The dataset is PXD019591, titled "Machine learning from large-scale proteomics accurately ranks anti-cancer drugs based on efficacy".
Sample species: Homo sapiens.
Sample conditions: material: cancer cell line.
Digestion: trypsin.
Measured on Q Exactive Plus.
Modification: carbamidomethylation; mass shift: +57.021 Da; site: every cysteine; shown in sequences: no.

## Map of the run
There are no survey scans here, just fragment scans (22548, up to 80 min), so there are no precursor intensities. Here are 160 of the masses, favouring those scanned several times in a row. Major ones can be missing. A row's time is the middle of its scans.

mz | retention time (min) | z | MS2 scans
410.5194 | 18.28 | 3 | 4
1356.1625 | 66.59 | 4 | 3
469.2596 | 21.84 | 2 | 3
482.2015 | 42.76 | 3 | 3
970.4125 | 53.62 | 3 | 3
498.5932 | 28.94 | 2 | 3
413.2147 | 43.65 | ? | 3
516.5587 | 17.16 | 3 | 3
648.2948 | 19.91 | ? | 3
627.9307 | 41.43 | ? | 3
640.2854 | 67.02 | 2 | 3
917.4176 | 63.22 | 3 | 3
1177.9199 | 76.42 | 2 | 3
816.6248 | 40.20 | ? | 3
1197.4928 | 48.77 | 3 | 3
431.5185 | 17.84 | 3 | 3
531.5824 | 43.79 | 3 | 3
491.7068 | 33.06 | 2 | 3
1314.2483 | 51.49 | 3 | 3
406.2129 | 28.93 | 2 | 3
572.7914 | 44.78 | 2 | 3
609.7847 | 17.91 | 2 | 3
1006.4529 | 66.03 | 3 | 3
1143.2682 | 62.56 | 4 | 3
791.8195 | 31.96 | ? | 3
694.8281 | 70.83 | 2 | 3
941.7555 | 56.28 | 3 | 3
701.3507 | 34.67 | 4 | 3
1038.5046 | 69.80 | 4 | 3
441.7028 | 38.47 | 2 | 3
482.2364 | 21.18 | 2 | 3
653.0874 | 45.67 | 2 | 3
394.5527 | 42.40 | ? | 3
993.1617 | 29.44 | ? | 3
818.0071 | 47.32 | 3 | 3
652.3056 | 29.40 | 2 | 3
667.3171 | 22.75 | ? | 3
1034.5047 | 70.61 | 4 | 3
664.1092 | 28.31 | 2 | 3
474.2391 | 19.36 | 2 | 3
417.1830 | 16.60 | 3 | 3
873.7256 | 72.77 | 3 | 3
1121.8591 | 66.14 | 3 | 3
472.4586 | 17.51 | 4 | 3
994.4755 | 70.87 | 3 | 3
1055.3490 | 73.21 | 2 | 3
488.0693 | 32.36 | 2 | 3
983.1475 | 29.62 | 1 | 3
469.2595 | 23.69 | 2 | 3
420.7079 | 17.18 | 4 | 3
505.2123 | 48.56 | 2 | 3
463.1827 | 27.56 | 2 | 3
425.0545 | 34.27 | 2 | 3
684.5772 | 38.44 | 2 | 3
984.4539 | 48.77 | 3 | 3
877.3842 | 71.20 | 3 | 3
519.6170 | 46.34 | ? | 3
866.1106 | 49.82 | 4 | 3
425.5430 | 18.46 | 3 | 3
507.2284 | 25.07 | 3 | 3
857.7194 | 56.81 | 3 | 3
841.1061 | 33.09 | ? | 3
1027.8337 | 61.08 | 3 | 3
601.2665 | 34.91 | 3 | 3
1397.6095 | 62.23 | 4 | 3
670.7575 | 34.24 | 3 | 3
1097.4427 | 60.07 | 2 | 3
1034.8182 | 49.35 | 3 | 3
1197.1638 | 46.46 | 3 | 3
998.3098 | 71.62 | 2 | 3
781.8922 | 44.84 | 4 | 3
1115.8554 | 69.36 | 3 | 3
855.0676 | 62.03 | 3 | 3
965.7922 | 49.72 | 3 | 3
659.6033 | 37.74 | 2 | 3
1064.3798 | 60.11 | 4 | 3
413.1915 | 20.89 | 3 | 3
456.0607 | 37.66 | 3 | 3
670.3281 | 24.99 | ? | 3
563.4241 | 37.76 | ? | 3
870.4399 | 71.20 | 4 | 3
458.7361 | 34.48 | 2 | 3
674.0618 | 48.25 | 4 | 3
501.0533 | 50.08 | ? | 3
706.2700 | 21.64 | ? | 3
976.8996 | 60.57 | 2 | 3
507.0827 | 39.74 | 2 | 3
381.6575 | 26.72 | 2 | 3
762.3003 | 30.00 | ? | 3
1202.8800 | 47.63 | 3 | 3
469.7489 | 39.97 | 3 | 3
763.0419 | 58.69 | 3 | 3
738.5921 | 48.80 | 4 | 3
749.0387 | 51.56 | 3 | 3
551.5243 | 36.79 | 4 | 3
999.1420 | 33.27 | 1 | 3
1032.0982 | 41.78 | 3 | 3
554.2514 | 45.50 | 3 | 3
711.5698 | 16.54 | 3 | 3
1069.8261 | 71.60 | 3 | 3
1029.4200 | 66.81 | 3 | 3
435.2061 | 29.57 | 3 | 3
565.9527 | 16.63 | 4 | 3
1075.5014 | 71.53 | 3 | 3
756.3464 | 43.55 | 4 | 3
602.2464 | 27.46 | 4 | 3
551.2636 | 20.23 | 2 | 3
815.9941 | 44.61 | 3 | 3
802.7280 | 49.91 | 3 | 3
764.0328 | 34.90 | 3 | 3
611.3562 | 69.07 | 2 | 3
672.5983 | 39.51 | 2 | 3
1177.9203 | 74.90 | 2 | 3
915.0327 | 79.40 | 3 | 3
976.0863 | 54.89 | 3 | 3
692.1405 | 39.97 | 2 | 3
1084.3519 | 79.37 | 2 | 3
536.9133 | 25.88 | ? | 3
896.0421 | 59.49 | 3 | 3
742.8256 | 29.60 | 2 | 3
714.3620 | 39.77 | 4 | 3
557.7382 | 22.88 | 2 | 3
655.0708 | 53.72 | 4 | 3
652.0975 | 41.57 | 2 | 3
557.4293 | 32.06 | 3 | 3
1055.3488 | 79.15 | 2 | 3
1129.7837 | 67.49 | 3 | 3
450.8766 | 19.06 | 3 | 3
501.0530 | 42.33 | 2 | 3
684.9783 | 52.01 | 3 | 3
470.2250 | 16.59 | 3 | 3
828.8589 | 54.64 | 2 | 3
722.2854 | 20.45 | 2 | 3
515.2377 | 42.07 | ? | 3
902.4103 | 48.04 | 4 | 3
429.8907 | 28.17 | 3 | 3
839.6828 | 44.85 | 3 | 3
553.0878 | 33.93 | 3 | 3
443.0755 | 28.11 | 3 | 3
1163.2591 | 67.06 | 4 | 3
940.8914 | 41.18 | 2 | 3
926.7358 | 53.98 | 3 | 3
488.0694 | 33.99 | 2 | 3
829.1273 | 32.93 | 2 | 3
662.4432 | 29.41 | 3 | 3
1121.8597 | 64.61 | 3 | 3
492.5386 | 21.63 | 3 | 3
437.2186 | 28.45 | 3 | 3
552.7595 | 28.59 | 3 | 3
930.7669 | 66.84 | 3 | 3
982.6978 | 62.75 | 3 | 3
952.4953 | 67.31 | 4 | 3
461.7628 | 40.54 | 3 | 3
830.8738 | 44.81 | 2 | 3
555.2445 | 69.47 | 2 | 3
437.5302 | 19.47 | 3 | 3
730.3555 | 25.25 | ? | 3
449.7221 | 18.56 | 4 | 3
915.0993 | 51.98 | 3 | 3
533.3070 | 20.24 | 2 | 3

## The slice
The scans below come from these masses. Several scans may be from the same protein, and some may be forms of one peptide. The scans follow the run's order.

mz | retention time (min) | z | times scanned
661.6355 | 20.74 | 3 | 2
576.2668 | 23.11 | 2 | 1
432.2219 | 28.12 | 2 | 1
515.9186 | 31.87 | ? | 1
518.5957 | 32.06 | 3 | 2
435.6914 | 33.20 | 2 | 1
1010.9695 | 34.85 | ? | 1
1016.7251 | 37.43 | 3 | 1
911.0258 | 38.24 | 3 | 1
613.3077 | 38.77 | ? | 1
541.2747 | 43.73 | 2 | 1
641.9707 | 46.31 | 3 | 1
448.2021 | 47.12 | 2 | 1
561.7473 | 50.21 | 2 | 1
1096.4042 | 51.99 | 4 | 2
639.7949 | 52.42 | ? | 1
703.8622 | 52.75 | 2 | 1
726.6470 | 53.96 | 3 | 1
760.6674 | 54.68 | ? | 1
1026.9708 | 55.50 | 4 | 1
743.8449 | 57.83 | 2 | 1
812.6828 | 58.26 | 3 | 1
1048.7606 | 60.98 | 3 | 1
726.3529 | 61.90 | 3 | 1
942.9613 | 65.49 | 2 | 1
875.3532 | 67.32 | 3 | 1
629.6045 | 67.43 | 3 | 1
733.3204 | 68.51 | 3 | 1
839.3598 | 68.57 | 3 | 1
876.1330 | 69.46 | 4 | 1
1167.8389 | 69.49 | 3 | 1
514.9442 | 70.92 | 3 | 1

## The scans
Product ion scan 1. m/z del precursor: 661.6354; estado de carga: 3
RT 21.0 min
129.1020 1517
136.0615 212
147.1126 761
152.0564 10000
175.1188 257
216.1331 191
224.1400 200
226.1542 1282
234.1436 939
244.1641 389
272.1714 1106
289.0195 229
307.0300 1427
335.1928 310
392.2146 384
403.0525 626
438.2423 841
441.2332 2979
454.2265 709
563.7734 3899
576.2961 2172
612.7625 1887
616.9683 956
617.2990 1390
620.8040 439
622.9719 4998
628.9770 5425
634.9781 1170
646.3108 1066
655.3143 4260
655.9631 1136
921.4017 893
Peptide matches:
* RVQRPEDASGGSS(+79.97)PSGTSK [0.85]
* something unlisted [0.15]
Fragment ions:
147.1126 y1 +K
234.1436 y2 +S
335.1928 y3 +T
392.2146 y4 +G
576.2961 y6 +PS
441.2332 b7^2
620.8040 b12^2
129.1020 y1-18
216.1331 y2-18
655.3143 b13-98^2
628.9770 p-98^3
655.9631 p-17^3

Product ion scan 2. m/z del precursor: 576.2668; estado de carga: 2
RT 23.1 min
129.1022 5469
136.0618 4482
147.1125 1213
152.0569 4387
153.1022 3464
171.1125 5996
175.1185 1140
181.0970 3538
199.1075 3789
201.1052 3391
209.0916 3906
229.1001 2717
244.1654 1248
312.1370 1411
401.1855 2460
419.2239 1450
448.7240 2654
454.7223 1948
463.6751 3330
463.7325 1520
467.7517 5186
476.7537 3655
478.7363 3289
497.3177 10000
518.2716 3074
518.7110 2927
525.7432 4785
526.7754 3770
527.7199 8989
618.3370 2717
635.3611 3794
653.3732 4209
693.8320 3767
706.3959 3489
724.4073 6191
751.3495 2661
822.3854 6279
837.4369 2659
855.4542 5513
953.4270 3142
Peptide matches:
* TPMASS(+79.97)PRPK [0.98]
Fragment ions:
147.1125 y1 +K
244.1654 y2 +P
497.3177 y4 +PR
751.3495 y6 +SS(+79.97)
822.3854 y7 +A
953.4270 y8 +M
525.7432 y9^2 +P
199.1075 b2 +TP
401.1855 b4 +MA
129.1022 y1-18
653.3732 y6-98
724.4073 y7-98
855.4542 y8-98
476.7537 y9-98^2
181.0970 b2-18
312.1370 b3-18
171.1125 a2
201.1052 internal-PM-28
229.1001 internal-PM

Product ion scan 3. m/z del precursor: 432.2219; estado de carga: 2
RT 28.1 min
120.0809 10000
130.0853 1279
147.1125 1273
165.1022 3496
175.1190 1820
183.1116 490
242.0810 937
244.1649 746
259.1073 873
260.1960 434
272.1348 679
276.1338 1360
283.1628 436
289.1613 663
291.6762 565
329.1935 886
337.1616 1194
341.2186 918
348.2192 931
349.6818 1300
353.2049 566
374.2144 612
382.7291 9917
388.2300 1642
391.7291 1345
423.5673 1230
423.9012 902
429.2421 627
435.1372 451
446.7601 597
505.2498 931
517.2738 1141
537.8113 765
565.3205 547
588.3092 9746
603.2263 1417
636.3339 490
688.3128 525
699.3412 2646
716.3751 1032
Peptide matches:
* FQAEVNR [0.99]
Fragment ions:
175.1190 y1 +R
289.1613 y2 +N
388.2300 y3 +V
517.2738 y4 +E
588.3092 y5 +A
716.3751 y6 +Q
276.1338 b2 +FQ
272.1348 y2-17
699.3412 y6-17
349.6818 y6-18^2
259.1073 b2-17
120.0809 F immonium

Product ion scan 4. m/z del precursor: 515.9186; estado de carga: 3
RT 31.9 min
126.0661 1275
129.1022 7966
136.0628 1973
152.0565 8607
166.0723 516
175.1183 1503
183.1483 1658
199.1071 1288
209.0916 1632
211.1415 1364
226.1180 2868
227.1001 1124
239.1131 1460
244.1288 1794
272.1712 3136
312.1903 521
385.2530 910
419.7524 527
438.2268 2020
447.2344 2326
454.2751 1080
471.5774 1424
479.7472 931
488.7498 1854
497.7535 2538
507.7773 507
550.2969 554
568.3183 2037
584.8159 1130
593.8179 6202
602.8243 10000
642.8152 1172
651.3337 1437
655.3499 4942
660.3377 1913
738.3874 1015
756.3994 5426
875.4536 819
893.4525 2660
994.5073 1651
Peptide matches:
* KDPLTHTSNS(+79.97)LPR [0.70]
* KDPLTHTS(+79.97)NSLPR [0.30]
Fragment ions for the first candidate:
175.1183 y1 +R
272.1712 y2 +P
385.2530 y3 +L
244.1288 b2 +KD
994.5073 b9
497.7535 b9^2
454.2751 y4-98
568.3183 y5-98
655.3499 y6-98
756.3994 y7-98
893.4525 y8-98
447.2344 y8-98^2
602.8243 y11-98^2
642.8152 y11-18^2
660.3377 y12-98^2
226.1180 b2-18
227.1001 b2-17
488.7498 b9-18^2
239.1131 internal-TH
312.1903 internal-PLT
550.2969 internal-PLTHT

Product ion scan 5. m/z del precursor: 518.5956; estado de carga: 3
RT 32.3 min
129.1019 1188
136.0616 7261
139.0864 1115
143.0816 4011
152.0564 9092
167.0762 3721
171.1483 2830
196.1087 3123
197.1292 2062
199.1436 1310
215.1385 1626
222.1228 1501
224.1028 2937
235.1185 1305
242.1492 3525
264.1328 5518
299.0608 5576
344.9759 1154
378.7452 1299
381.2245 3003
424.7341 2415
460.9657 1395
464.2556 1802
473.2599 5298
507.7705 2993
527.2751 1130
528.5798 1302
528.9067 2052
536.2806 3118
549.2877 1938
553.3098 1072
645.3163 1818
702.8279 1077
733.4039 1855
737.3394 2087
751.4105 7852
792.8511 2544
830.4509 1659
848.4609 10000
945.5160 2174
Peptide matches:
* AAVVTS(+79.97)PPPTTAPHK [0.98]
Fragment ions:
381.2245 y3 +PHK
553.3098 y5 +TA
751.4105 y7 +PT
848.4609 y8 +P
424.7341 y8^2
945.5160 y9 +P
473.2599 y9^2
143.0816 b2 +AA
242.1492 b3 +V
129.1019 y1-18
536.2806 y5-17
733.4039 y7-18
830.4509 y8-18
464.2556 y9-18^2
507.7705 y10-98^2
171.1483 internal-VV-28
199.1436 internal-VV
235.1185 internal-PH

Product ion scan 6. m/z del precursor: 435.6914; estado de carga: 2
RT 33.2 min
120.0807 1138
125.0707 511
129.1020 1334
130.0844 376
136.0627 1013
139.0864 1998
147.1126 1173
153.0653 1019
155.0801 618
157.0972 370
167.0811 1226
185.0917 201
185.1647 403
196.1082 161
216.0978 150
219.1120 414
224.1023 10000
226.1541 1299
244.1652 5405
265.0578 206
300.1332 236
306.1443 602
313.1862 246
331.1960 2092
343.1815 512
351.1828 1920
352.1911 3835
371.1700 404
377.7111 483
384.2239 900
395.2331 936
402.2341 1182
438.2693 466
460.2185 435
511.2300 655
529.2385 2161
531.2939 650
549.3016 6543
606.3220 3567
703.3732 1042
Peptide matches:
* S(+79.97)PGFASPK [0.99]
Fragment ions:
147.1126 y1 +K
244.1652 y2 +P
331.1960 y3 +S
402.2341 y4 +A
549.3016 y5 +F
606.3220 y6 +G
703.3732 y7 +P
352.1911 y7^2
265.0578 b2 +S(+79.97)P
129.1020 y1-18
130.0844 y1-17
226.1541 y2-18
313.1862 y3-18
384.2239 y4-18
531.2939 y5-18
167.0811 b2-98
224.1023 b3-98
371.1700 b4-98
529.2385 b6-98
155.0801 internal-PG
157.0972 internal-SP-28
185.0917 internal-SP
219.1120 internal-FA
306.1443 internal-FAS
460.2185 internal-PGFAS
120.0807 F immonium

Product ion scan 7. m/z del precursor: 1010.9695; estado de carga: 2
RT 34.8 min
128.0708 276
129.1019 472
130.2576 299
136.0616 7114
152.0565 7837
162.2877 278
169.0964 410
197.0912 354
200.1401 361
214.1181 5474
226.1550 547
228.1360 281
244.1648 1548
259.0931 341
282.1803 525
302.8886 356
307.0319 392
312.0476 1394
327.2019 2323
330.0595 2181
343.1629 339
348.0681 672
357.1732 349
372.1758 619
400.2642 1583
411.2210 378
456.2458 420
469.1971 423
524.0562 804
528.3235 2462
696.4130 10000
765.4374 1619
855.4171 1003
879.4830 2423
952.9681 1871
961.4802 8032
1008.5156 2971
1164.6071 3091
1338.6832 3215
Peptide matches:
* VNLEESSGVENS(+79.97)PAGARPK [0.99]
Fragment ions:
244.1648 y2 +PK
400.2642 y3 +R
528.3235 y5 +GA
696.4130 y7 +PA
214.1181 b2 +VN
327.2019 b3 +L
456.2458 b4 +E
129.1019 y1-18
226.1550 y2-18
765.4374 y8-98
879.4830 y9-98
1008.5156 y10-98
1164.6071 y12-98
1338.6832 y14-98
855.4171 y17-98^2
197.0912 b2-17
169.0964 internal-PA
259.0931 internal-EE
343.1629 internal-VEN
357.1732 internal-NLE
372.1758 internal-LEE

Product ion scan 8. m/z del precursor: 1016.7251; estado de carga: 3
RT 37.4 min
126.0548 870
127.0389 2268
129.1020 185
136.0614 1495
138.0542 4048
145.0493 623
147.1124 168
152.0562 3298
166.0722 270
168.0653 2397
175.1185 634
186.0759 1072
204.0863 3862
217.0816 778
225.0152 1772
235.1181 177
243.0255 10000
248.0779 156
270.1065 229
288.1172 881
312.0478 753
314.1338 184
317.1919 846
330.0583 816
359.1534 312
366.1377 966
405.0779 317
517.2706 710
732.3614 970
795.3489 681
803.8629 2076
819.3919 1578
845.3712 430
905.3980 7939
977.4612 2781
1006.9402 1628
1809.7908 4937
Peptide matches:
* SEAAAPHT(+79.97)DAGGGLSS(+79.97)DEEEGTSSQAEAAR [0.30]
* SEAAAPHT(+79.97)DAGGGLS(+79.97)SDEEEGTSSQAEAAR [0.30]
* SEAAAPHTDAGGGLS(+79.97)S(+79.97)DEEEGTSSQAEAAR [0.30]
Fragment ions for the first candidate:
175.1185 y1 +R
317.1919 y3 +AA
517.2706 y5 +AE
732.3614 y7 +SQ
819.3919 y8 +S
977.4612 y10 +GT
217.0816 b2 +SE
288.1172 b3 +A
359.1534 b4 +A
270.1065 b3-18

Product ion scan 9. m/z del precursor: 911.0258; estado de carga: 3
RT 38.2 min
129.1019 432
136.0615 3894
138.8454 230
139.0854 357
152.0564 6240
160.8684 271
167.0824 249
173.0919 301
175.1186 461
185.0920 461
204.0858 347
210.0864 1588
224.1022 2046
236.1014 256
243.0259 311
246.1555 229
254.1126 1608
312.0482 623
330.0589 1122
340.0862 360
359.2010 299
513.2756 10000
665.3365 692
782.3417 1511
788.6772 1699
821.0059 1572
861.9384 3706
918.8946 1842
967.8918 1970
Peptide matches:
* ATS(+79.97)PSSSVSGDFDDGHHSVST(+79.97)PGPSR [0.25]
* ATS(+79.97)PSSSVSGDFDDGHHS(+79.97)VSTPGPSR [0.15]
* ATS(+79.97)PSSSVSGDFDDGHHSVS(+79.97)TPGPSR [0.10]
* something unlisted [0.50]
Fragment ions for the first candidate:
175.1186 y1 +R
359.2010 y3 +PS
513.2756 y5 +PG
967.8918 y18^2
173.0919 b2 +AT
340.0862 b3 +S(+79.97)
918.8946 y18-98^2

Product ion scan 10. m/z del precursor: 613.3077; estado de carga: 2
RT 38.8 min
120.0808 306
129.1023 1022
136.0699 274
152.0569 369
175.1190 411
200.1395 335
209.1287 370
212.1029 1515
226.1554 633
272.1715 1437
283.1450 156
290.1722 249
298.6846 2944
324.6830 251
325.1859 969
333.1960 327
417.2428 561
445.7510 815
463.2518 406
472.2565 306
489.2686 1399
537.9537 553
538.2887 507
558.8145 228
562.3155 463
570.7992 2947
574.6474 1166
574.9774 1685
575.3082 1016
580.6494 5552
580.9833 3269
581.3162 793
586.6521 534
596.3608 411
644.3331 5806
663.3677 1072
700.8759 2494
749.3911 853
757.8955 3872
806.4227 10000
Peptide matches:
* GGPLRT(+79.97)FLER [0.35]
* something unlisted [0.65]
Fragment ions:
175.1190 y1 +R
417.2428 y3 +LE
212.1029 b3 +GGP
325.1859 b4 +L
120.0808 F immonium

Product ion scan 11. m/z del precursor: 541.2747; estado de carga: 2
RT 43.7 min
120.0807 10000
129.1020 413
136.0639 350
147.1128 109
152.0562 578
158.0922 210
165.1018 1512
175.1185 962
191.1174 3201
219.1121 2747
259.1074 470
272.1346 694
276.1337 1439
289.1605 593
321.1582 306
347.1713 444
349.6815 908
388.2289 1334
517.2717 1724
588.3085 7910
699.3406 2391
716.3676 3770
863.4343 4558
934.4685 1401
Relative to scan 3, the neutral mass is about 218.11 Da heavier. The peaks in common include that scan's y1, y2, y3, y4, y5 and y6.
Peptide matches:
* FAFQAEVNR [0.99]
Fragment ions:
175.1185 y1 +R
289.1605 y2 +N
388.2289 y3 +V
517.2717 y4 +E
588.3085 y5 +A
716.3676 y6 +Q
863.4343 y7 +F
934.4685 y8 +A
219.1121 b2 +FA
158.0922 y1-17
272.1346 y2-17
699.3406 y6-17
349.6815 y6-18^2
191.1174 a2
276.1337 internal-FQ
347.1713 internal-AFQ
120.0807 F immonium

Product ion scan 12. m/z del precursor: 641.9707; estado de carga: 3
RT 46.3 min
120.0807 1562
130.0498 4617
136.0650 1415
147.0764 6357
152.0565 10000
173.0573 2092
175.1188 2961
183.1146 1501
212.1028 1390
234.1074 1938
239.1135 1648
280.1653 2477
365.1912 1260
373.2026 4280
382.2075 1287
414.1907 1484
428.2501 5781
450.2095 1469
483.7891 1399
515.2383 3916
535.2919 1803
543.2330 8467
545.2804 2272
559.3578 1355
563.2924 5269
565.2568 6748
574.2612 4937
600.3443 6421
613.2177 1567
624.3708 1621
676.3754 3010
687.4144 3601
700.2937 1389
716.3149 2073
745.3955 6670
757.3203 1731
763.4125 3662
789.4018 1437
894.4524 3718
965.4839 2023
Peptide matches:
* HTGPGILSMANAGPNTNGSQ [0.90]
Fragment ions:
147.0764 y1 +Q
234.1074 y2 +S
239.1135 b2 +HT
450.2095 b5 +GPG
563.2924 b6 +I
676.3754 b7 +L
763.4125 b8 +S
382.2075 b8^2
894.4524 b9 +M
965.4839 b10 +A
130.0498 y1-17
700.2937 y7-17
545.2804 b6-18
745.3955 b8-18
373.2026 b8-18^2
212.1028 internal-GPG

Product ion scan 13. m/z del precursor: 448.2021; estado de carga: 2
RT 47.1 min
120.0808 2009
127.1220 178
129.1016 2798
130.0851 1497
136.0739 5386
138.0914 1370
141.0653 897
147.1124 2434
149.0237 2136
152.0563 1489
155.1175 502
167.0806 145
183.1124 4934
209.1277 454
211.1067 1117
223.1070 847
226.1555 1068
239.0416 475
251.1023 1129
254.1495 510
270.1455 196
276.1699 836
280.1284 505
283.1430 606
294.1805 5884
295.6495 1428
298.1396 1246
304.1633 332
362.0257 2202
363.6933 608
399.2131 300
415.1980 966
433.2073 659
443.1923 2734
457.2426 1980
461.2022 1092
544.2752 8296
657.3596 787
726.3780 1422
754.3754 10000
Peptide matches:
* AS(+79.97)ISYFK [0.99]
Fragment ions:
147.1124 y1 +K
294.1805 y2 +F
457.2426 y3 +Y
544.2752 y4 +S
657.3596 y5 +I
239.0416 b2 +AS(+79.97)
129.1016 y1-18
130.0851 y1-17
276.1699 y2-18
726.3780 y6-98
363.6933 y6-98^2
141.0653 b2-98
254.1495 b3-98
399.2131 p-98^2
223.1070 internal-SY-28
251.1023 internal-SY
120.0808 F immonium
136.0739 Y immonium

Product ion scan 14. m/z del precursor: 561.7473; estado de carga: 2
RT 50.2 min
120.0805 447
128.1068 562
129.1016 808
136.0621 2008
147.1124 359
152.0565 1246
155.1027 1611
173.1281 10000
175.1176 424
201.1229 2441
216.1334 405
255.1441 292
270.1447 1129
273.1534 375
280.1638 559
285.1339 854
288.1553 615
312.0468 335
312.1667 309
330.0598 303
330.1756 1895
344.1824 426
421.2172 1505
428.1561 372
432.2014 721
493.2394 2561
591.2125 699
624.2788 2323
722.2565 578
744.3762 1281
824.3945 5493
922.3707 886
Peptide matches:
* SISLMYGGS(+79.97)K [0.99]
Fragment ions:
147.1124 y1 +K
428.1561 y4 +GGS(+79.97)
591.2125 y5 +Y
722.2565 y6 +M
922.3707 y8 +SL
201.1229 b2 +SI
288.1553 b3 +S
129.1016 y1-18
216.1334 y2-98
273.1534 y3-98
330.1756 y4-98
493.2394 y5-98
624.2788 y6-98
824.3945 y8-98
270.1447 b3-18
173.1281 a2

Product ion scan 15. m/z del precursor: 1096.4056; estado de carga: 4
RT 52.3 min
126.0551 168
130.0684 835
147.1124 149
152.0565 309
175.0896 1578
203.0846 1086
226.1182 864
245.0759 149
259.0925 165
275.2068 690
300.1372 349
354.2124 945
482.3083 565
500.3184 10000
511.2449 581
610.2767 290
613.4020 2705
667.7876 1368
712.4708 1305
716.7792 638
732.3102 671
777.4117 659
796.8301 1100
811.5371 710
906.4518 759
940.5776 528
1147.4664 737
Peptide matches:
* MAPPPKEVEEDS(+79.97)EDEEMS(+79.97)EDEEDDS(+79.97)S(+79.97)GEEVVIPQKK [0.60]
* something unlisted [0.40]
Fragment ions:
147.1124 y1 +K
275.2068 y2 +K
500.3184 y4 +PQ
613.4020 y5 +I
712.4708 y6 +V
811.5371 y7 +V
940.5776 y8 +E
203.0846 b2 +MA
300.1372 b3 +P
482.3083 y4-18
175.0896 a2
226.1182 internal-PQ
245.0759 internal-ED
259.0925 internal-EE
354.2124 internal-PQK

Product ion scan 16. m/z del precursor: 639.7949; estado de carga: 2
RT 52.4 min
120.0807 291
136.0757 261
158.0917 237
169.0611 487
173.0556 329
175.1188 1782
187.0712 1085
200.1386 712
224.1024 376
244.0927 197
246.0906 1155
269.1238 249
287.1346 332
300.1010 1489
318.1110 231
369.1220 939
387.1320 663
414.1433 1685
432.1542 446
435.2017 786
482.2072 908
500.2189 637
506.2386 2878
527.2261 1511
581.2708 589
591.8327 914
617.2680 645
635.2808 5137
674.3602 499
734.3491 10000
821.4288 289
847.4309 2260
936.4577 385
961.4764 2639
Peptide matches:
* EGMNIVEAMER [0.99]
Fragment ions:
175.1188 y1 +R
435.2017 y3 +ME
506.2386 y4 +A
635.2808 y5 +E
734.3491 y6 +V
847.4309 y7 +I
961.4764 y8 +N
187.0712 b2 +EG
318.1110 b3 +M
432.1542 b4 +N
158.0917 y1-17
287.1346 y2-17
617.2680 y5-18
169.0611 b2-18
300.1010 b3-18
414.1433 b4-18
527.2261 b5-18
246.0906 internal-MN

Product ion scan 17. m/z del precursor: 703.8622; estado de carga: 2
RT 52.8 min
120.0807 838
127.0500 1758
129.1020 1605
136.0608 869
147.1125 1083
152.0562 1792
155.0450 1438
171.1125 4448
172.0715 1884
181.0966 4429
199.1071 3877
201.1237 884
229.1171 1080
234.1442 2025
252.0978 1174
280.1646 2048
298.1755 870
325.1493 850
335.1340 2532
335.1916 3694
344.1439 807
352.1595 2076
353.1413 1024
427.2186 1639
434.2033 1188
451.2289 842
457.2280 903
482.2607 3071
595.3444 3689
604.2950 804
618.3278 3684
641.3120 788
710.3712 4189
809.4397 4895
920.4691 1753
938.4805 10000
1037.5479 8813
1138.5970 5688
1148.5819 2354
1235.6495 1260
Peptide matches:
* GNPTVEVDLFTSK [0.99]
Fragment ions:
147.1125 y1 +K
234.1442 y2 +S
335.1916 y3 +T
482.2607 y4 +F
595.3444 y5 +L
710.3712 y6 +D
809.4397 y7 +V
938.4805 y8 +E
1037.5479 y9 +V
1138.5970 y10 +T
1235.6495 y11 +P
618.3278 y11^2
172.0715 b2 +GN
129.1020 y1-18
920.4691 y8-18
155.0450 b2-17
252.0978 b3-17
352.1595 b4-18
353.1413 b4-17
451.2289 b5-18
171.1125 internal-PT-28
181.0966 internal-PT-18
199.1071 internal-PT
201.1237 internal-TV
229.1171 internal-VE
280.1646 internal-PTV-18
298.1755 internal-PTV
344.1439 internal-EVD
427.2186 internal-PTVE
457.2280 internal-EVDL
641.3120 internal-PTVEVD
120.0807 F immonium

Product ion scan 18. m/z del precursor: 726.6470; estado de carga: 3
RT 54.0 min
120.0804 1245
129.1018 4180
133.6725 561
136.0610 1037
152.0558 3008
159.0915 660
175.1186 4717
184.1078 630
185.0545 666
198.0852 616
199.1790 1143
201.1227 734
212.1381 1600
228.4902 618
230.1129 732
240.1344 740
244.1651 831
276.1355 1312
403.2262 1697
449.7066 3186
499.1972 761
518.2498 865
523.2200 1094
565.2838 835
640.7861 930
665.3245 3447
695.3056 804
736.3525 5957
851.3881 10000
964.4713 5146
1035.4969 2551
Peptide matches:
* M(+15.99)KPAGS(+79.97)VNDM(+15.99)ALDAFDLDR [0.99]
Fragment ions:
175.1186 y1 +R
403.2262 y3 +LD
518.2498 y4 +D
665.3245 y5 +F
736.3525 y6 +A
851.3881 y7 +D
964.4713 y8 +L
1035.4969 y9 +A
276.1355 b2 +M(+15.99)K
640.7861 y11-17^2
212.1381 b2-64
449.7066 b9-98^2
523.2200 b10-98^2
120.0804 F immonium

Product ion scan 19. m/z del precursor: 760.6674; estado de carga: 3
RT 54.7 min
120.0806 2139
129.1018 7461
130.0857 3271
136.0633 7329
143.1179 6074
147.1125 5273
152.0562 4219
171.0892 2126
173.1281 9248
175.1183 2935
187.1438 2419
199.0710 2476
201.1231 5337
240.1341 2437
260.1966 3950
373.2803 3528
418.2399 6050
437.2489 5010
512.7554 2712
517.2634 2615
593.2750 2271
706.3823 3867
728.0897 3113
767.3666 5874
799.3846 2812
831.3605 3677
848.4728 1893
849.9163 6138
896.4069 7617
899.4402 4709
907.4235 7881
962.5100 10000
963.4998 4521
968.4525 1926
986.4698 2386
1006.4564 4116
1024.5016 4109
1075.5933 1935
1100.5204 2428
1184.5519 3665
Peptide matches:
* GLS(+79.97)EDTTEETLKESFDGSVR [0.98]
Fragment ions:
175.1183 y1 +R
418.2399 y4 +GSV
767.3666 y7 +SFD
896.4069 y8 +E
1024.5016 y9 +K
512.7554 y9^2
799.3846 y14^2
849.9163 y15^2 +T
907.4235 y16^2 +D
1006.4564 y18-98^2
240.1341 b3-98
143.1179 a2
120.0806 F immonium

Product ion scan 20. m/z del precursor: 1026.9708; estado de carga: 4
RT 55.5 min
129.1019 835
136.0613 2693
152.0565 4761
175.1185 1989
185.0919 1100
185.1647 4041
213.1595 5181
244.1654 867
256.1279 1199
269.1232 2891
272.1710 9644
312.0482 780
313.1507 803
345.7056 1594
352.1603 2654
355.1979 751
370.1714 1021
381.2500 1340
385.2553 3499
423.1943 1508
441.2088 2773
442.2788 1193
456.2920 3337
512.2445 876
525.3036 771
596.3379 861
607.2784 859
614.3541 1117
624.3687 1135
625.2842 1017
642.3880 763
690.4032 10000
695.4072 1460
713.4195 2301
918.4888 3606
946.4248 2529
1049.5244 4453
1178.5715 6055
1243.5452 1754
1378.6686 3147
Peptide matches:
* IVVGSSVAPGNTAPSPSS(+79.97)PTS(+79.97)PTSDATTSLEMNNPHAIPR [0.20]
* IVVGSSVAPGNTAPSPSSPTS(+79.97)PTS(+79.97)DATTSLEMNNPHAIPR [0.05]
* IVVGSSVAPGNTAPSPSS(+79.97)PTSPTS(+79.97)DATTSLEMNNPHAIPR [0.05]
* IVVGSSVAPGNTAPS(+79.97)PSSPTS(+79.97)PTSDATTSLEMNNPHAIPR [0.05]
* something unlisted [0.65]
Fragment ions for the first candidate:
175.1185 y1 +R
272.1710 y2 +P
385.2553 y3 +I
456.2920 y4 +A
690.4032 y6 +PH
345.7056 y6^2
918.4888 y8 +NN
1049.5244 y9 +M
1178.5715 y10 +E
213.1595 b2 +IV
713.4195 b8
1243.5452 y23-98^2
525.3036 b6-18
624.3687 b7-18
695.4072 b8-18
185.1647 a2
185.0919 internal-PS
256.1279 internal-APS
269.1232 internal-PGN
355.1979 internal-SVAP
370.1714 internal-PGNT
441.2088 internal-PGNTA

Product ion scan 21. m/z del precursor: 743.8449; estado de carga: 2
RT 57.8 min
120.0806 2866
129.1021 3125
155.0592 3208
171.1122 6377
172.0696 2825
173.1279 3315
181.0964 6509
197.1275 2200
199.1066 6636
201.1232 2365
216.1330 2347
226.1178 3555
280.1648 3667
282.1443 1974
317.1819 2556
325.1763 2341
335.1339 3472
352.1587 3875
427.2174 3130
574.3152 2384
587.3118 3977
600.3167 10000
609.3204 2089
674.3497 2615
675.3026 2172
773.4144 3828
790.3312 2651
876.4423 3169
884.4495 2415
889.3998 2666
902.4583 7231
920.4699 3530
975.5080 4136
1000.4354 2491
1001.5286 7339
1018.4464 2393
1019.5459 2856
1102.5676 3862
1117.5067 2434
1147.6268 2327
Compared with scan 17, the neutral mass is about 79.97 Da heavier. Shared peaks include that scan's b2. Shifted by that mass: scan 17's y5 to 675.3026, y6 to 790.3312, y7 to 889.3998, y8 to 1018.4464, y9 to 1117.5067.
Peptide matches:
* GNPTVEVDLFTS(+79.97)K [0.85]
* GNPTVEVDLFT(+79.97)SK [0.15]
Fragment ions for the first candidate:
675.3026 y5
790.3312 y6 +D
889.3998 y7 +V
1018.4464 y8 +E
1117.5067 y9 +V
172.0696 b2 +GN
129.1021 y1-18
216.1330 y2-98
317.1819 y3-98
920.4699 y8-98
1000.4354 y8-18
609.3204 y11-98^2
352.1587 b4-18
427.2174 internal-PTVE
120.0806 F immonium

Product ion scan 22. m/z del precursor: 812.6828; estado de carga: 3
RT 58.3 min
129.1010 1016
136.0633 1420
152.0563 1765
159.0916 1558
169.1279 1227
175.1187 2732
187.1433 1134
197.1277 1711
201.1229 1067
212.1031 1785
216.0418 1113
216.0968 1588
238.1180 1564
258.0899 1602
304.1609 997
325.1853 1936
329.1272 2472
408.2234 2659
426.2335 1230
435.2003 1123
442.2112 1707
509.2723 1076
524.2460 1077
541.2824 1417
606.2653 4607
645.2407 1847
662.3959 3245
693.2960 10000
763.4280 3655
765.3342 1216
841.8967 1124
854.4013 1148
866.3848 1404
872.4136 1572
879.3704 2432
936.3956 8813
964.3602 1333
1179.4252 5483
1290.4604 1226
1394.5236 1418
Peptide matches:
* LTESPCALVASQY(+79.97)GWSGNMER [0.99]
Fragment ions:
175.1187 y1 +R
304.1609 y2 +E
435.2003 y3 +M
606.2653 y5 +GN
693.2960 y6 +S
879.3704 y7 +W
936.3956 y8 +G
1179.4252 y9 +Y(+79.97)
1394.5236 y11 +SQ
872.4136 b8
1290.4604 y10-17
645.2407 y10-18^2
197.1277 b2-18
854.4013 b8-18
187.1433 a2
216.0968 internal-SQ
258.0899 internal-PC
329.1272 internal-PCA
442.2112 internal-PCAL
541.2824 internal-PCALV
159.0916 W immonium
216.0418 Y(ph) immonium

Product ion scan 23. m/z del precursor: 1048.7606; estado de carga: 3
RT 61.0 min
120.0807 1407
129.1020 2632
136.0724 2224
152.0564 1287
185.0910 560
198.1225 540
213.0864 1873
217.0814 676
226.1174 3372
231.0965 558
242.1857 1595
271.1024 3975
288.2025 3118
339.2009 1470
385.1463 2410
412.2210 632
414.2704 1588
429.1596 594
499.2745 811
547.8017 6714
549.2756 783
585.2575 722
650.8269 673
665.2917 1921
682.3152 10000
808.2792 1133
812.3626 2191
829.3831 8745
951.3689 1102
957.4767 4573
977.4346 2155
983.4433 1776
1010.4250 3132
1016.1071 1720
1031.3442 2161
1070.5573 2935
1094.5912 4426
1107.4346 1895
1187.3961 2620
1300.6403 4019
Peptide matches:
* DTYS(+79.97)DRSGSSS(+79.97)PDSEITELKFPSINHD [0.20]
* DTYSDRS(+79.97)GSSS(+79.97)PDSEITELKFPSINHD [0.10]
* DTYS(+79.97)DRSGSS(+79.97)SPDSEITELKFPSINHD [0.05]
* DTYS(+79.97)DRSGS(+79.97)SSPDSEITELKFPSINHD [0.05]
* something unlisted [0.60]
Fragment ions for the first candidate:
271.1024 y2 +HD
385.1463 y3 +N
585.2575 y5 +SI
682.3152 y6 +P
829.3831 y7 +F
957.4767 y8 +K
1070.5573 y9 +L
1300.6403 y11 +TE
650.8269 y11^2
217.0814 b2 +DT
665.2917 y6-17
812.3626 y7-17
951.3689 b9-98
1031.3442 b9-18
1016.1071 p-98^3
185.0910 internal-PS
213.0864 internal-PD
231.0965 internal-TE
242.1857 internal-LK
412.2210 internal-PSIN
429.1596 internal-PDSE
549.2756 internal-PSINH
120.0807 F immonium

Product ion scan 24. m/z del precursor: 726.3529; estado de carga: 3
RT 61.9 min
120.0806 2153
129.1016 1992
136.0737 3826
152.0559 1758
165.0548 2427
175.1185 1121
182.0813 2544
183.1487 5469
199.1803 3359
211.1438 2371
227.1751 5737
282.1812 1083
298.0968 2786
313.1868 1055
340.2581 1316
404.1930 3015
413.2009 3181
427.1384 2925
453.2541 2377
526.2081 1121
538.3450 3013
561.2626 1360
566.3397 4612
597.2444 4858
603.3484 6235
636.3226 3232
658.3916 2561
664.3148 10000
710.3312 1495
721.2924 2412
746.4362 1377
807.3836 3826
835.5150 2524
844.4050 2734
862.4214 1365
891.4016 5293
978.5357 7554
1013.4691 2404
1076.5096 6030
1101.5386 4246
Peptide matches:
* RLS(+79.97)NLPTVDPIAVCHELY [0.90]
Fragment ions:
182.0813 y1 +Y
561.2626 y4 +HEL
721.2924 y5 +C
891.4016 y7 +AV
1101.5386 y9 +PI
664.3148 b5
862.4214 b7 +PT
1076.5096 b9 +VD
453.2541 b4-98
566.3397 b5-98
844.4050 b7-18
978.5357 b9-98
636.3226 a5
183.1487 internal-LP-28
211.1438 internal-LP
282.1812 internal-PIA
298.0968 internal-CH
413.2009 internal-PTVD
427.1384 internal-CHE
526.2081 internal-VCHE
136.0737 Y immonium

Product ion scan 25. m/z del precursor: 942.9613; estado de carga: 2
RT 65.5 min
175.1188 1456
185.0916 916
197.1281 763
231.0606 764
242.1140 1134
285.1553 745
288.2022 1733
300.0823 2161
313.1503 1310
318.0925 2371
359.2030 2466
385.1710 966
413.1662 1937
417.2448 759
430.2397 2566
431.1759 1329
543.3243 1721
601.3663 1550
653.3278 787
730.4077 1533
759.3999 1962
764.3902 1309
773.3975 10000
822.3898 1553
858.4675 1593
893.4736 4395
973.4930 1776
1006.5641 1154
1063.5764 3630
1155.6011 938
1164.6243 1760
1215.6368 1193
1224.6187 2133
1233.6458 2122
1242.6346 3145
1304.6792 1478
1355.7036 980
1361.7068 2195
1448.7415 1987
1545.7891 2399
Peptide matches:
* AAVPSGAS(+79.97)TGIYEALELR [0.98]
Fragment ions:
175.1188 y1 +R
288.2022 y2 +L
417.2448 y3 +E
601.3663 y5 +AL
730.4077 y6 +E
893.4736 y7 +Y
1006.5641 y8 +I
1063.5764 y9 +G
1164.6243 y10 +T
822.3898 y15^2
1233.6458 y11-98
1304.6792 y12-98
1361.7068 y13-98
1448.7415 y14-98
1545.7891 y15-98
773.3975 y15-98^2
185.0916 internal-PS
197.1281 internal-VP
242.1140 internal-PSG
313.1503 internal-PSGA

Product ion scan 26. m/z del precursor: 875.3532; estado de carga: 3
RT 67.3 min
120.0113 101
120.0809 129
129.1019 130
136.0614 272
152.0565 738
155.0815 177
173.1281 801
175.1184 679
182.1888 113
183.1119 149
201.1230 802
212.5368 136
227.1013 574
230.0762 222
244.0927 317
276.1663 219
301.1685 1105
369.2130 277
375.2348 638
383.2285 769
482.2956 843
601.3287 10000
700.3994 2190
Peptide matches:
* SLLS(+79.97)VS(+79.97)SGMEGDNEDNEVPEVTR [0.35]
* SLLS(+79.97)VSS(+79.97)GMEGDNEDNEVPEVTR [0.35]
* S(+79.97)LLSVS(+79.97)SGMEGDNEDNEVPEVTR [0.05]
* S(+79.97)LLSVSS(+79.97)GMEGDNEDNEVPEVTR [0.05]
* something unlisted [0.20]
Fragment ions for the first candidate:
175.1184 y1 +R
276.1663 y2 +T
375.2348 y3 +V
601.3287 y5 +PE
301.1685 y5^2
700.3994 y6 +V
201.1230 b2 +SL
183.1119 b2-18
383.2285 b4-98
482.2956 b5-98
173.1281 a2
227.1013 internal-PE
230.0762 internal-DN
244.0927 internal-NE

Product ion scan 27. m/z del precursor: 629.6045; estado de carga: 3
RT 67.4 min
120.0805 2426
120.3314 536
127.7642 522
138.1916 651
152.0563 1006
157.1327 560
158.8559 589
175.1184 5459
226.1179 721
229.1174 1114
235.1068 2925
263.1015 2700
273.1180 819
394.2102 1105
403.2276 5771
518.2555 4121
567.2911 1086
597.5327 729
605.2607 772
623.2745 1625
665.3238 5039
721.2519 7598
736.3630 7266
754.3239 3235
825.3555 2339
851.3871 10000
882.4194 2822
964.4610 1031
Compared with scan 18, the neutral mass is about 291.13 Da lighter. Recurring here: scan 18's y1, y3, y4, y5, y6 and y7.
Peptide matches:
* PAGS(+79.97)VNDMALDAFDLDR [0.99]
Fragment ions:
175.1184 y1 +R
403.2276 y3 +LD
518.2555 y4 +D
665.3238 y5 +F
736.3630 y6 +A
851.3871 y7 +D
226.1179 b3 +PAG
721.2519 b7
273.1180 y2-17
394.2102 b5-98
623.2745 b7-98
754.3239 b8-98
825.3555 b9-98
229.1174 internal-LD
235.1068 internal-FD-28
263.1015 internal-FD
120.0805 F immonium

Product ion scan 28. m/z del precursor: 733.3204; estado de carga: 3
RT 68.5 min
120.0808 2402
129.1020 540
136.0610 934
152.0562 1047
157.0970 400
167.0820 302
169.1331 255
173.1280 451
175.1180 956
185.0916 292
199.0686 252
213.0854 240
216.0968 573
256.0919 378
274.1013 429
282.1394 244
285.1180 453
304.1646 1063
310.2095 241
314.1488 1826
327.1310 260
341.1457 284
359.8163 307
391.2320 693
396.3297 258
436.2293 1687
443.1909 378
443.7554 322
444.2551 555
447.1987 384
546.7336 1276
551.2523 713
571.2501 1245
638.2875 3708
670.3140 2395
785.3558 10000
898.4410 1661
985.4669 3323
Peptide matches:
* S(+79.97)PFEGAVTESQSLFSDNFR [0.98]
Fragment ions:
175.1180 y1 +R
436.2293 y3 +NF
551.2523 y4 +D
638.2875 y5 +S
785.3558 y6 +F
898.4410 y7 +L
985.4669 y8 +S
167.0820 b2-98
314.1488 b3-98
443.1909 b4-98
571.2501 b6-98
670.3140 b7-98
216.0968 internal-SQ
120.0808 F immonium

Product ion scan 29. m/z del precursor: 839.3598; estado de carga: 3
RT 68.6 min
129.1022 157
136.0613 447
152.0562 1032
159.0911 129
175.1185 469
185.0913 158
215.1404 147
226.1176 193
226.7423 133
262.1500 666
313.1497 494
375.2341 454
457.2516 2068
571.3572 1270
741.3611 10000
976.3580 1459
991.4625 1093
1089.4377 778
Peptide matches:
* SRS(+79.97)GS(+79.97)IVELIAGGGSSCS(+79.97)PVLSR [0.30]
* S(+79.97)RS(+79.97)GSIVELIAGGGSSCS(+79.97)PVLSR [0.15]
* S(+79.97)RSGS(+79.97)IVELIAGGGSSCS(+79.97)PVLSR [0.15]
* SRS(+79.97)GS(+79.97)IVELIAGGGSS(+79.97)CSPVLSR [0.05]
* something unlisted [0.35]
Fragment ions for the first candidate:
175.1185 y1 +R
262.1500 y2 +S
375.2341 y3 +L
571.3572 y5 +PV
976.3580 b8
1089.4377 b9 +L
991.4625 b9-98

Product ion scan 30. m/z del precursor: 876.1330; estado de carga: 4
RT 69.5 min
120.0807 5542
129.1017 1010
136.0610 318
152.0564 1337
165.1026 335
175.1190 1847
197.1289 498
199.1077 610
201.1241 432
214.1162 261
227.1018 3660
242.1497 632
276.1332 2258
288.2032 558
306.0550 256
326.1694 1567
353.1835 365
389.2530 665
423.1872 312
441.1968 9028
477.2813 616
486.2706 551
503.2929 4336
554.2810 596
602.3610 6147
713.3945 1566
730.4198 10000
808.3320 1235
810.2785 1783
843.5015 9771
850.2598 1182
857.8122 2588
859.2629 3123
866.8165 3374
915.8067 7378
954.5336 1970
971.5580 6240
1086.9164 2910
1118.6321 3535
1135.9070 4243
Peptide matches:
* KTS(+79.97)DDGGDS(+79.97)PEHDTDIPEVDLFQLQVNTLR [0.40]
* KT(+79.97)SDDGGDS(+79.97)PEHDTDIPEVDLFQLQVNTLR [0.30]
* KTSDDGGDS(+79.97)PEHDT(+79.97)DIPEVDLFQLQVNTLR [0.05]
* something unlisted [0.25]
Fragment ions for the first candidate:
175.1190 y1 +R
288.2032 y2 +L
389.2530 y3 +T
503.2929 y4 +N
602.3610 y5 +V
730.4198 y6 +Q
843.5015 y7 +L
971.5580 y8 +Q
1118.6321 y9 +F
859.2629 b15^2
915.8067 b16^2 +I
1135.9070 b20^2
486.2706 y4-17
713.3945 y6-17
954.5336 y8-17
477.2813 y8-18^2
810.2785 b15-98^2
850.2598 b15-18^2
866.8165 b16-98^2
1086.9164 b20-98^2
199.1077 internal-PE-28
214.1162 internal-VN
227.1018 internal-PE
242.1497 internal-QL
276.1332 internal-FQ
326.1694 internal-DIP
441.1968 internal-PEVD
554.2810 internal-PEVDL
120.0807 F immonium

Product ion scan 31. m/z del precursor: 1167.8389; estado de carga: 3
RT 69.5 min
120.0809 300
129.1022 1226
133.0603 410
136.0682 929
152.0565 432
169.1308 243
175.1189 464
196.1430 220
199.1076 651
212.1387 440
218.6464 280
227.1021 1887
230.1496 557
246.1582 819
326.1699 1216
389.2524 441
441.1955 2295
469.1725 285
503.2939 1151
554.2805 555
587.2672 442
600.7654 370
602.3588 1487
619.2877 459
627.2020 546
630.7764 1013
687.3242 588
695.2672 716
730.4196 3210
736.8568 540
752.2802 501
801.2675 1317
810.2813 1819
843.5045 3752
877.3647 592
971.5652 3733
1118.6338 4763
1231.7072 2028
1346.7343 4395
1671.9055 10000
Peptide matches:
* KTS(+79.97)DDGGDS(+79.97)PEHDTDIPEVDLFQLQVNTLR [0.65]
* KTS(+79.97)DDGGDSPEHDT(+79.97)DIPEVDLFQLQVNTLR [0.15]
* something unlisted [0.20]
Fragment ions for the first candidate:
175.1189 y1 +R
389.2524 y3 +TL
503.2939 y4 +N
602.3588 y5 +V
730.4196 y6 +Q
843.5045 y7 +L
971.5652 y8 +Q
1118.6338 y9 +F
1231.7072 y10 +L
1346.7343 y11 +D
1671.9055 y14 +PEV
230.1496 b2 +KT
627.2020 b5 +S(+79.97)DD
212.1387 b2-18
810.2813 b15-98^2
199.1076 internal-PE-28
227.1021 internal-PE
326.1699 internal-DIP
441.1955 internal-PEVD
554.2805 internal-PEVDL
695.2672 internal-PEHDTD
120.0809 F immonium

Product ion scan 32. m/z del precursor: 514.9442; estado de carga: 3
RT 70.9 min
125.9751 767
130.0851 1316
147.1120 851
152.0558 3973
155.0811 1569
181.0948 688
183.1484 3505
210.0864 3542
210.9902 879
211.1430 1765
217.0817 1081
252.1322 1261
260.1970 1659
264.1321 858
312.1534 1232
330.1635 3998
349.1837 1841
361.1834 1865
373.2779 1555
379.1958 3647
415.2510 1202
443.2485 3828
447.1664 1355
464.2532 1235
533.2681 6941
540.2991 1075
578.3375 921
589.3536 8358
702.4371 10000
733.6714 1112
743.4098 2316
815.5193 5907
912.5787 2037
Peptide matches:
* AT(+79.97)PPPSPLLSELLK [0.90]
* ATPPPS(+79.97)PLLSELLK [0.10]
Fragment ions for the first candidate:
147.1120 y1 +K
260.1970 y2 +L
373.2779 y3 +L
589.3536 y5 +SE
702.4371 y6 +L
815.5193 y7 +L
912.5787 y8 +P
447.1664 b4
130.0851 y1-17
155.0811 b2-98
252.1322 b3-98
349.1837 b4-98
533.2681 b6-98
743.4098 b8-98
183.1484 internal-PL-28
211.1430 internal-PL
217.0817 internal-SE
312.1534 internal-LSE-18
330.1635 internal-LSE
379.1958 internal-PPPS
443.2485 internal-LLSE
540.2991 internal-PLLSE

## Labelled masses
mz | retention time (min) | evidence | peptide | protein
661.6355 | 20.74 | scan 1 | RVQRPEDASGGSS(+79.97)PSGTSK | EVL
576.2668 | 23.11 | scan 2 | TPMASS(+79.97)PRPK | HP1BP3
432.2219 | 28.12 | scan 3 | FQAEVNR | HSP90B1
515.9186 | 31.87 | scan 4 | KDPLTHTSNS(+79.97)LPR (site uncertain) | SPAST
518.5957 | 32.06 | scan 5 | AAVVTS(+79.97)PPPTTAPHK | ADD1
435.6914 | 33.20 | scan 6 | S(+79.97)PGFASPK | NUP153
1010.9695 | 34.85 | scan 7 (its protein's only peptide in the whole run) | VNLEESSGVENS(+79.97)PAGARPK | SCFD1 (rests on one peptide)
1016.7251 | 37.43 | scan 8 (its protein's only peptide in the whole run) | SEAAAPHT(+79.97)DAGGGLSS(+79.97)DEEEGTSSQAEAAR (site uncertain) | XPC (rests on one peptide)
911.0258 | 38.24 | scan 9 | ATS(+79.97)PSSSVSGDFDDGHHSVST(+79.97)PGPSR (only a guess) | PBRM1, if the peptide is right
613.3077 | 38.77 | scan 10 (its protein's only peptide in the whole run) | GGPLRT(+79.97)FLER (only a guess) | MTRF1L, if the peptide is right (rests on one peptide)
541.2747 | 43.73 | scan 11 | FAFQAEVNR | HSP90B1
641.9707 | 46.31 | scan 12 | HTGPGILSMANAGPNTNGSQ | PPIA
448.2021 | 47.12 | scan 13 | AS(+79.97)ISYFK | SMARCAD1
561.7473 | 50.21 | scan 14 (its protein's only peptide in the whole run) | SISLMYGGS(+79.97)K | SLA (rests on one peptide)
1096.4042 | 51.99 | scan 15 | MAPPPKEVEEDS(+79.97)EDEEMS(+79.97)EDEEDDS(+79.97)S(+79.97)GEEVVIPQKK (uncertain) | NCL, if the peptide is right
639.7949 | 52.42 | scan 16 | EGMNIVEAMER | PPIA
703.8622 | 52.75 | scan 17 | GNPTVEVDLFTSK | ENO1
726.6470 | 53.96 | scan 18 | M(+15.99)KPAGS(+79.97)VNDM(+15.99)ALDAFDLDR | EVL
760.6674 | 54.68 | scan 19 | GLS(+79.97)EDTTEETLKESFDGSVR | NCL
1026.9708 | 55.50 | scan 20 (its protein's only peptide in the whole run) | IVVGSSVAPGNTAPSPSS(+79.97)PTS(+79.97)PTSDATTSLEMNNPHAIPR (only a guess) | NUMB, if the peptide is right (rests on one peptide)
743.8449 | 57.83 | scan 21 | GNPTVEVDLFTS(+79.97)K (site uncertain) | ENO1
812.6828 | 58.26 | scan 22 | LTESPCALVASQY(+79.97)GWSGNMER | HSP90B1
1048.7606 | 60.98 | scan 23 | DTYS(+79.97)DRSGSSS(+79.97)PDSEITELKFPSINHD (only a guess) | CTPS1, if the peptide is right
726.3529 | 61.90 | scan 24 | RLS(+79.97)NLPTVDPIAVCHELY | PBRM1
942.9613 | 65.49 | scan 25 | AAVPSGAS(+79.97)TGIYEALELR | ENO1 (or a close relative)
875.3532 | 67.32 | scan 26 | SLLS(+79.97)VS(+79.97)SGMEGDNEDNEVPEVTR (site uncertain) | PIK3AP1
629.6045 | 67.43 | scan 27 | PAGS(+79.97)VNDMALDAFDLDR | EVL
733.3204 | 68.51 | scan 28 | S(+79.97)PFEGAVTESQSLFSDNFR | CNOT4 (or a close relative)
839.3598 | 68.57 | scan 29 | SRS(+79.97)GS(+79.97)IVELIAGGGSSCS(+79.97)PVLSR (only a guess) | HTT, if the peptide is right
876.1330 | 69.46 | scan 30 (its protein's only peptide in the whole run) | KTS(+79.97)DDGGDS(+79.97)PEHDTDIPEVDLFQLQVNTLR (only a guess) | SAP30L, if the peptide is right (rests on one peptide)
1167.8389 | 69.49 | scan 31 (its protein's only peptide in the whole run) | KTS(+79.97)DDGGDS(+79.97)PEHDTDIPEVDLFQLQVNTLR (uncertain) | SAP30L, if the peptide is right (rests on one peptide)
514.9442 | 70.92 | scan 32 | AT(+79.97)PPPSPLLSELLK (site uncertain) | BRD8 (or a close relative)

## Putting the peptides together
- Scans 1, 18 and 27: 3 peptides of Ena/VASP-like protein (EVL, Q9UI08). These scans cover residues 234-252 and 364-382 of its 416 residues.
- Scans 3, 11 and 22: 3 peptides of Endoplasmin (HSP90B1, P14625). These scans cover residues 76-84 and 640-660 of its 803 residues.
- Scans 12 and 16: 2 peptides of Peptidyl-prolyl cis-trans isomerase A (PPIA, P62937). These scans cover residues 92-111 and 134-144 of its 165 residues.
- Scans 17, 21 and 25: 2 peptides of Alpha-enolase (ENO1, P06733). These scans cover residues 16-28 and 33-50 of its 434 residues. 1 of the peptides could also come from a close relative.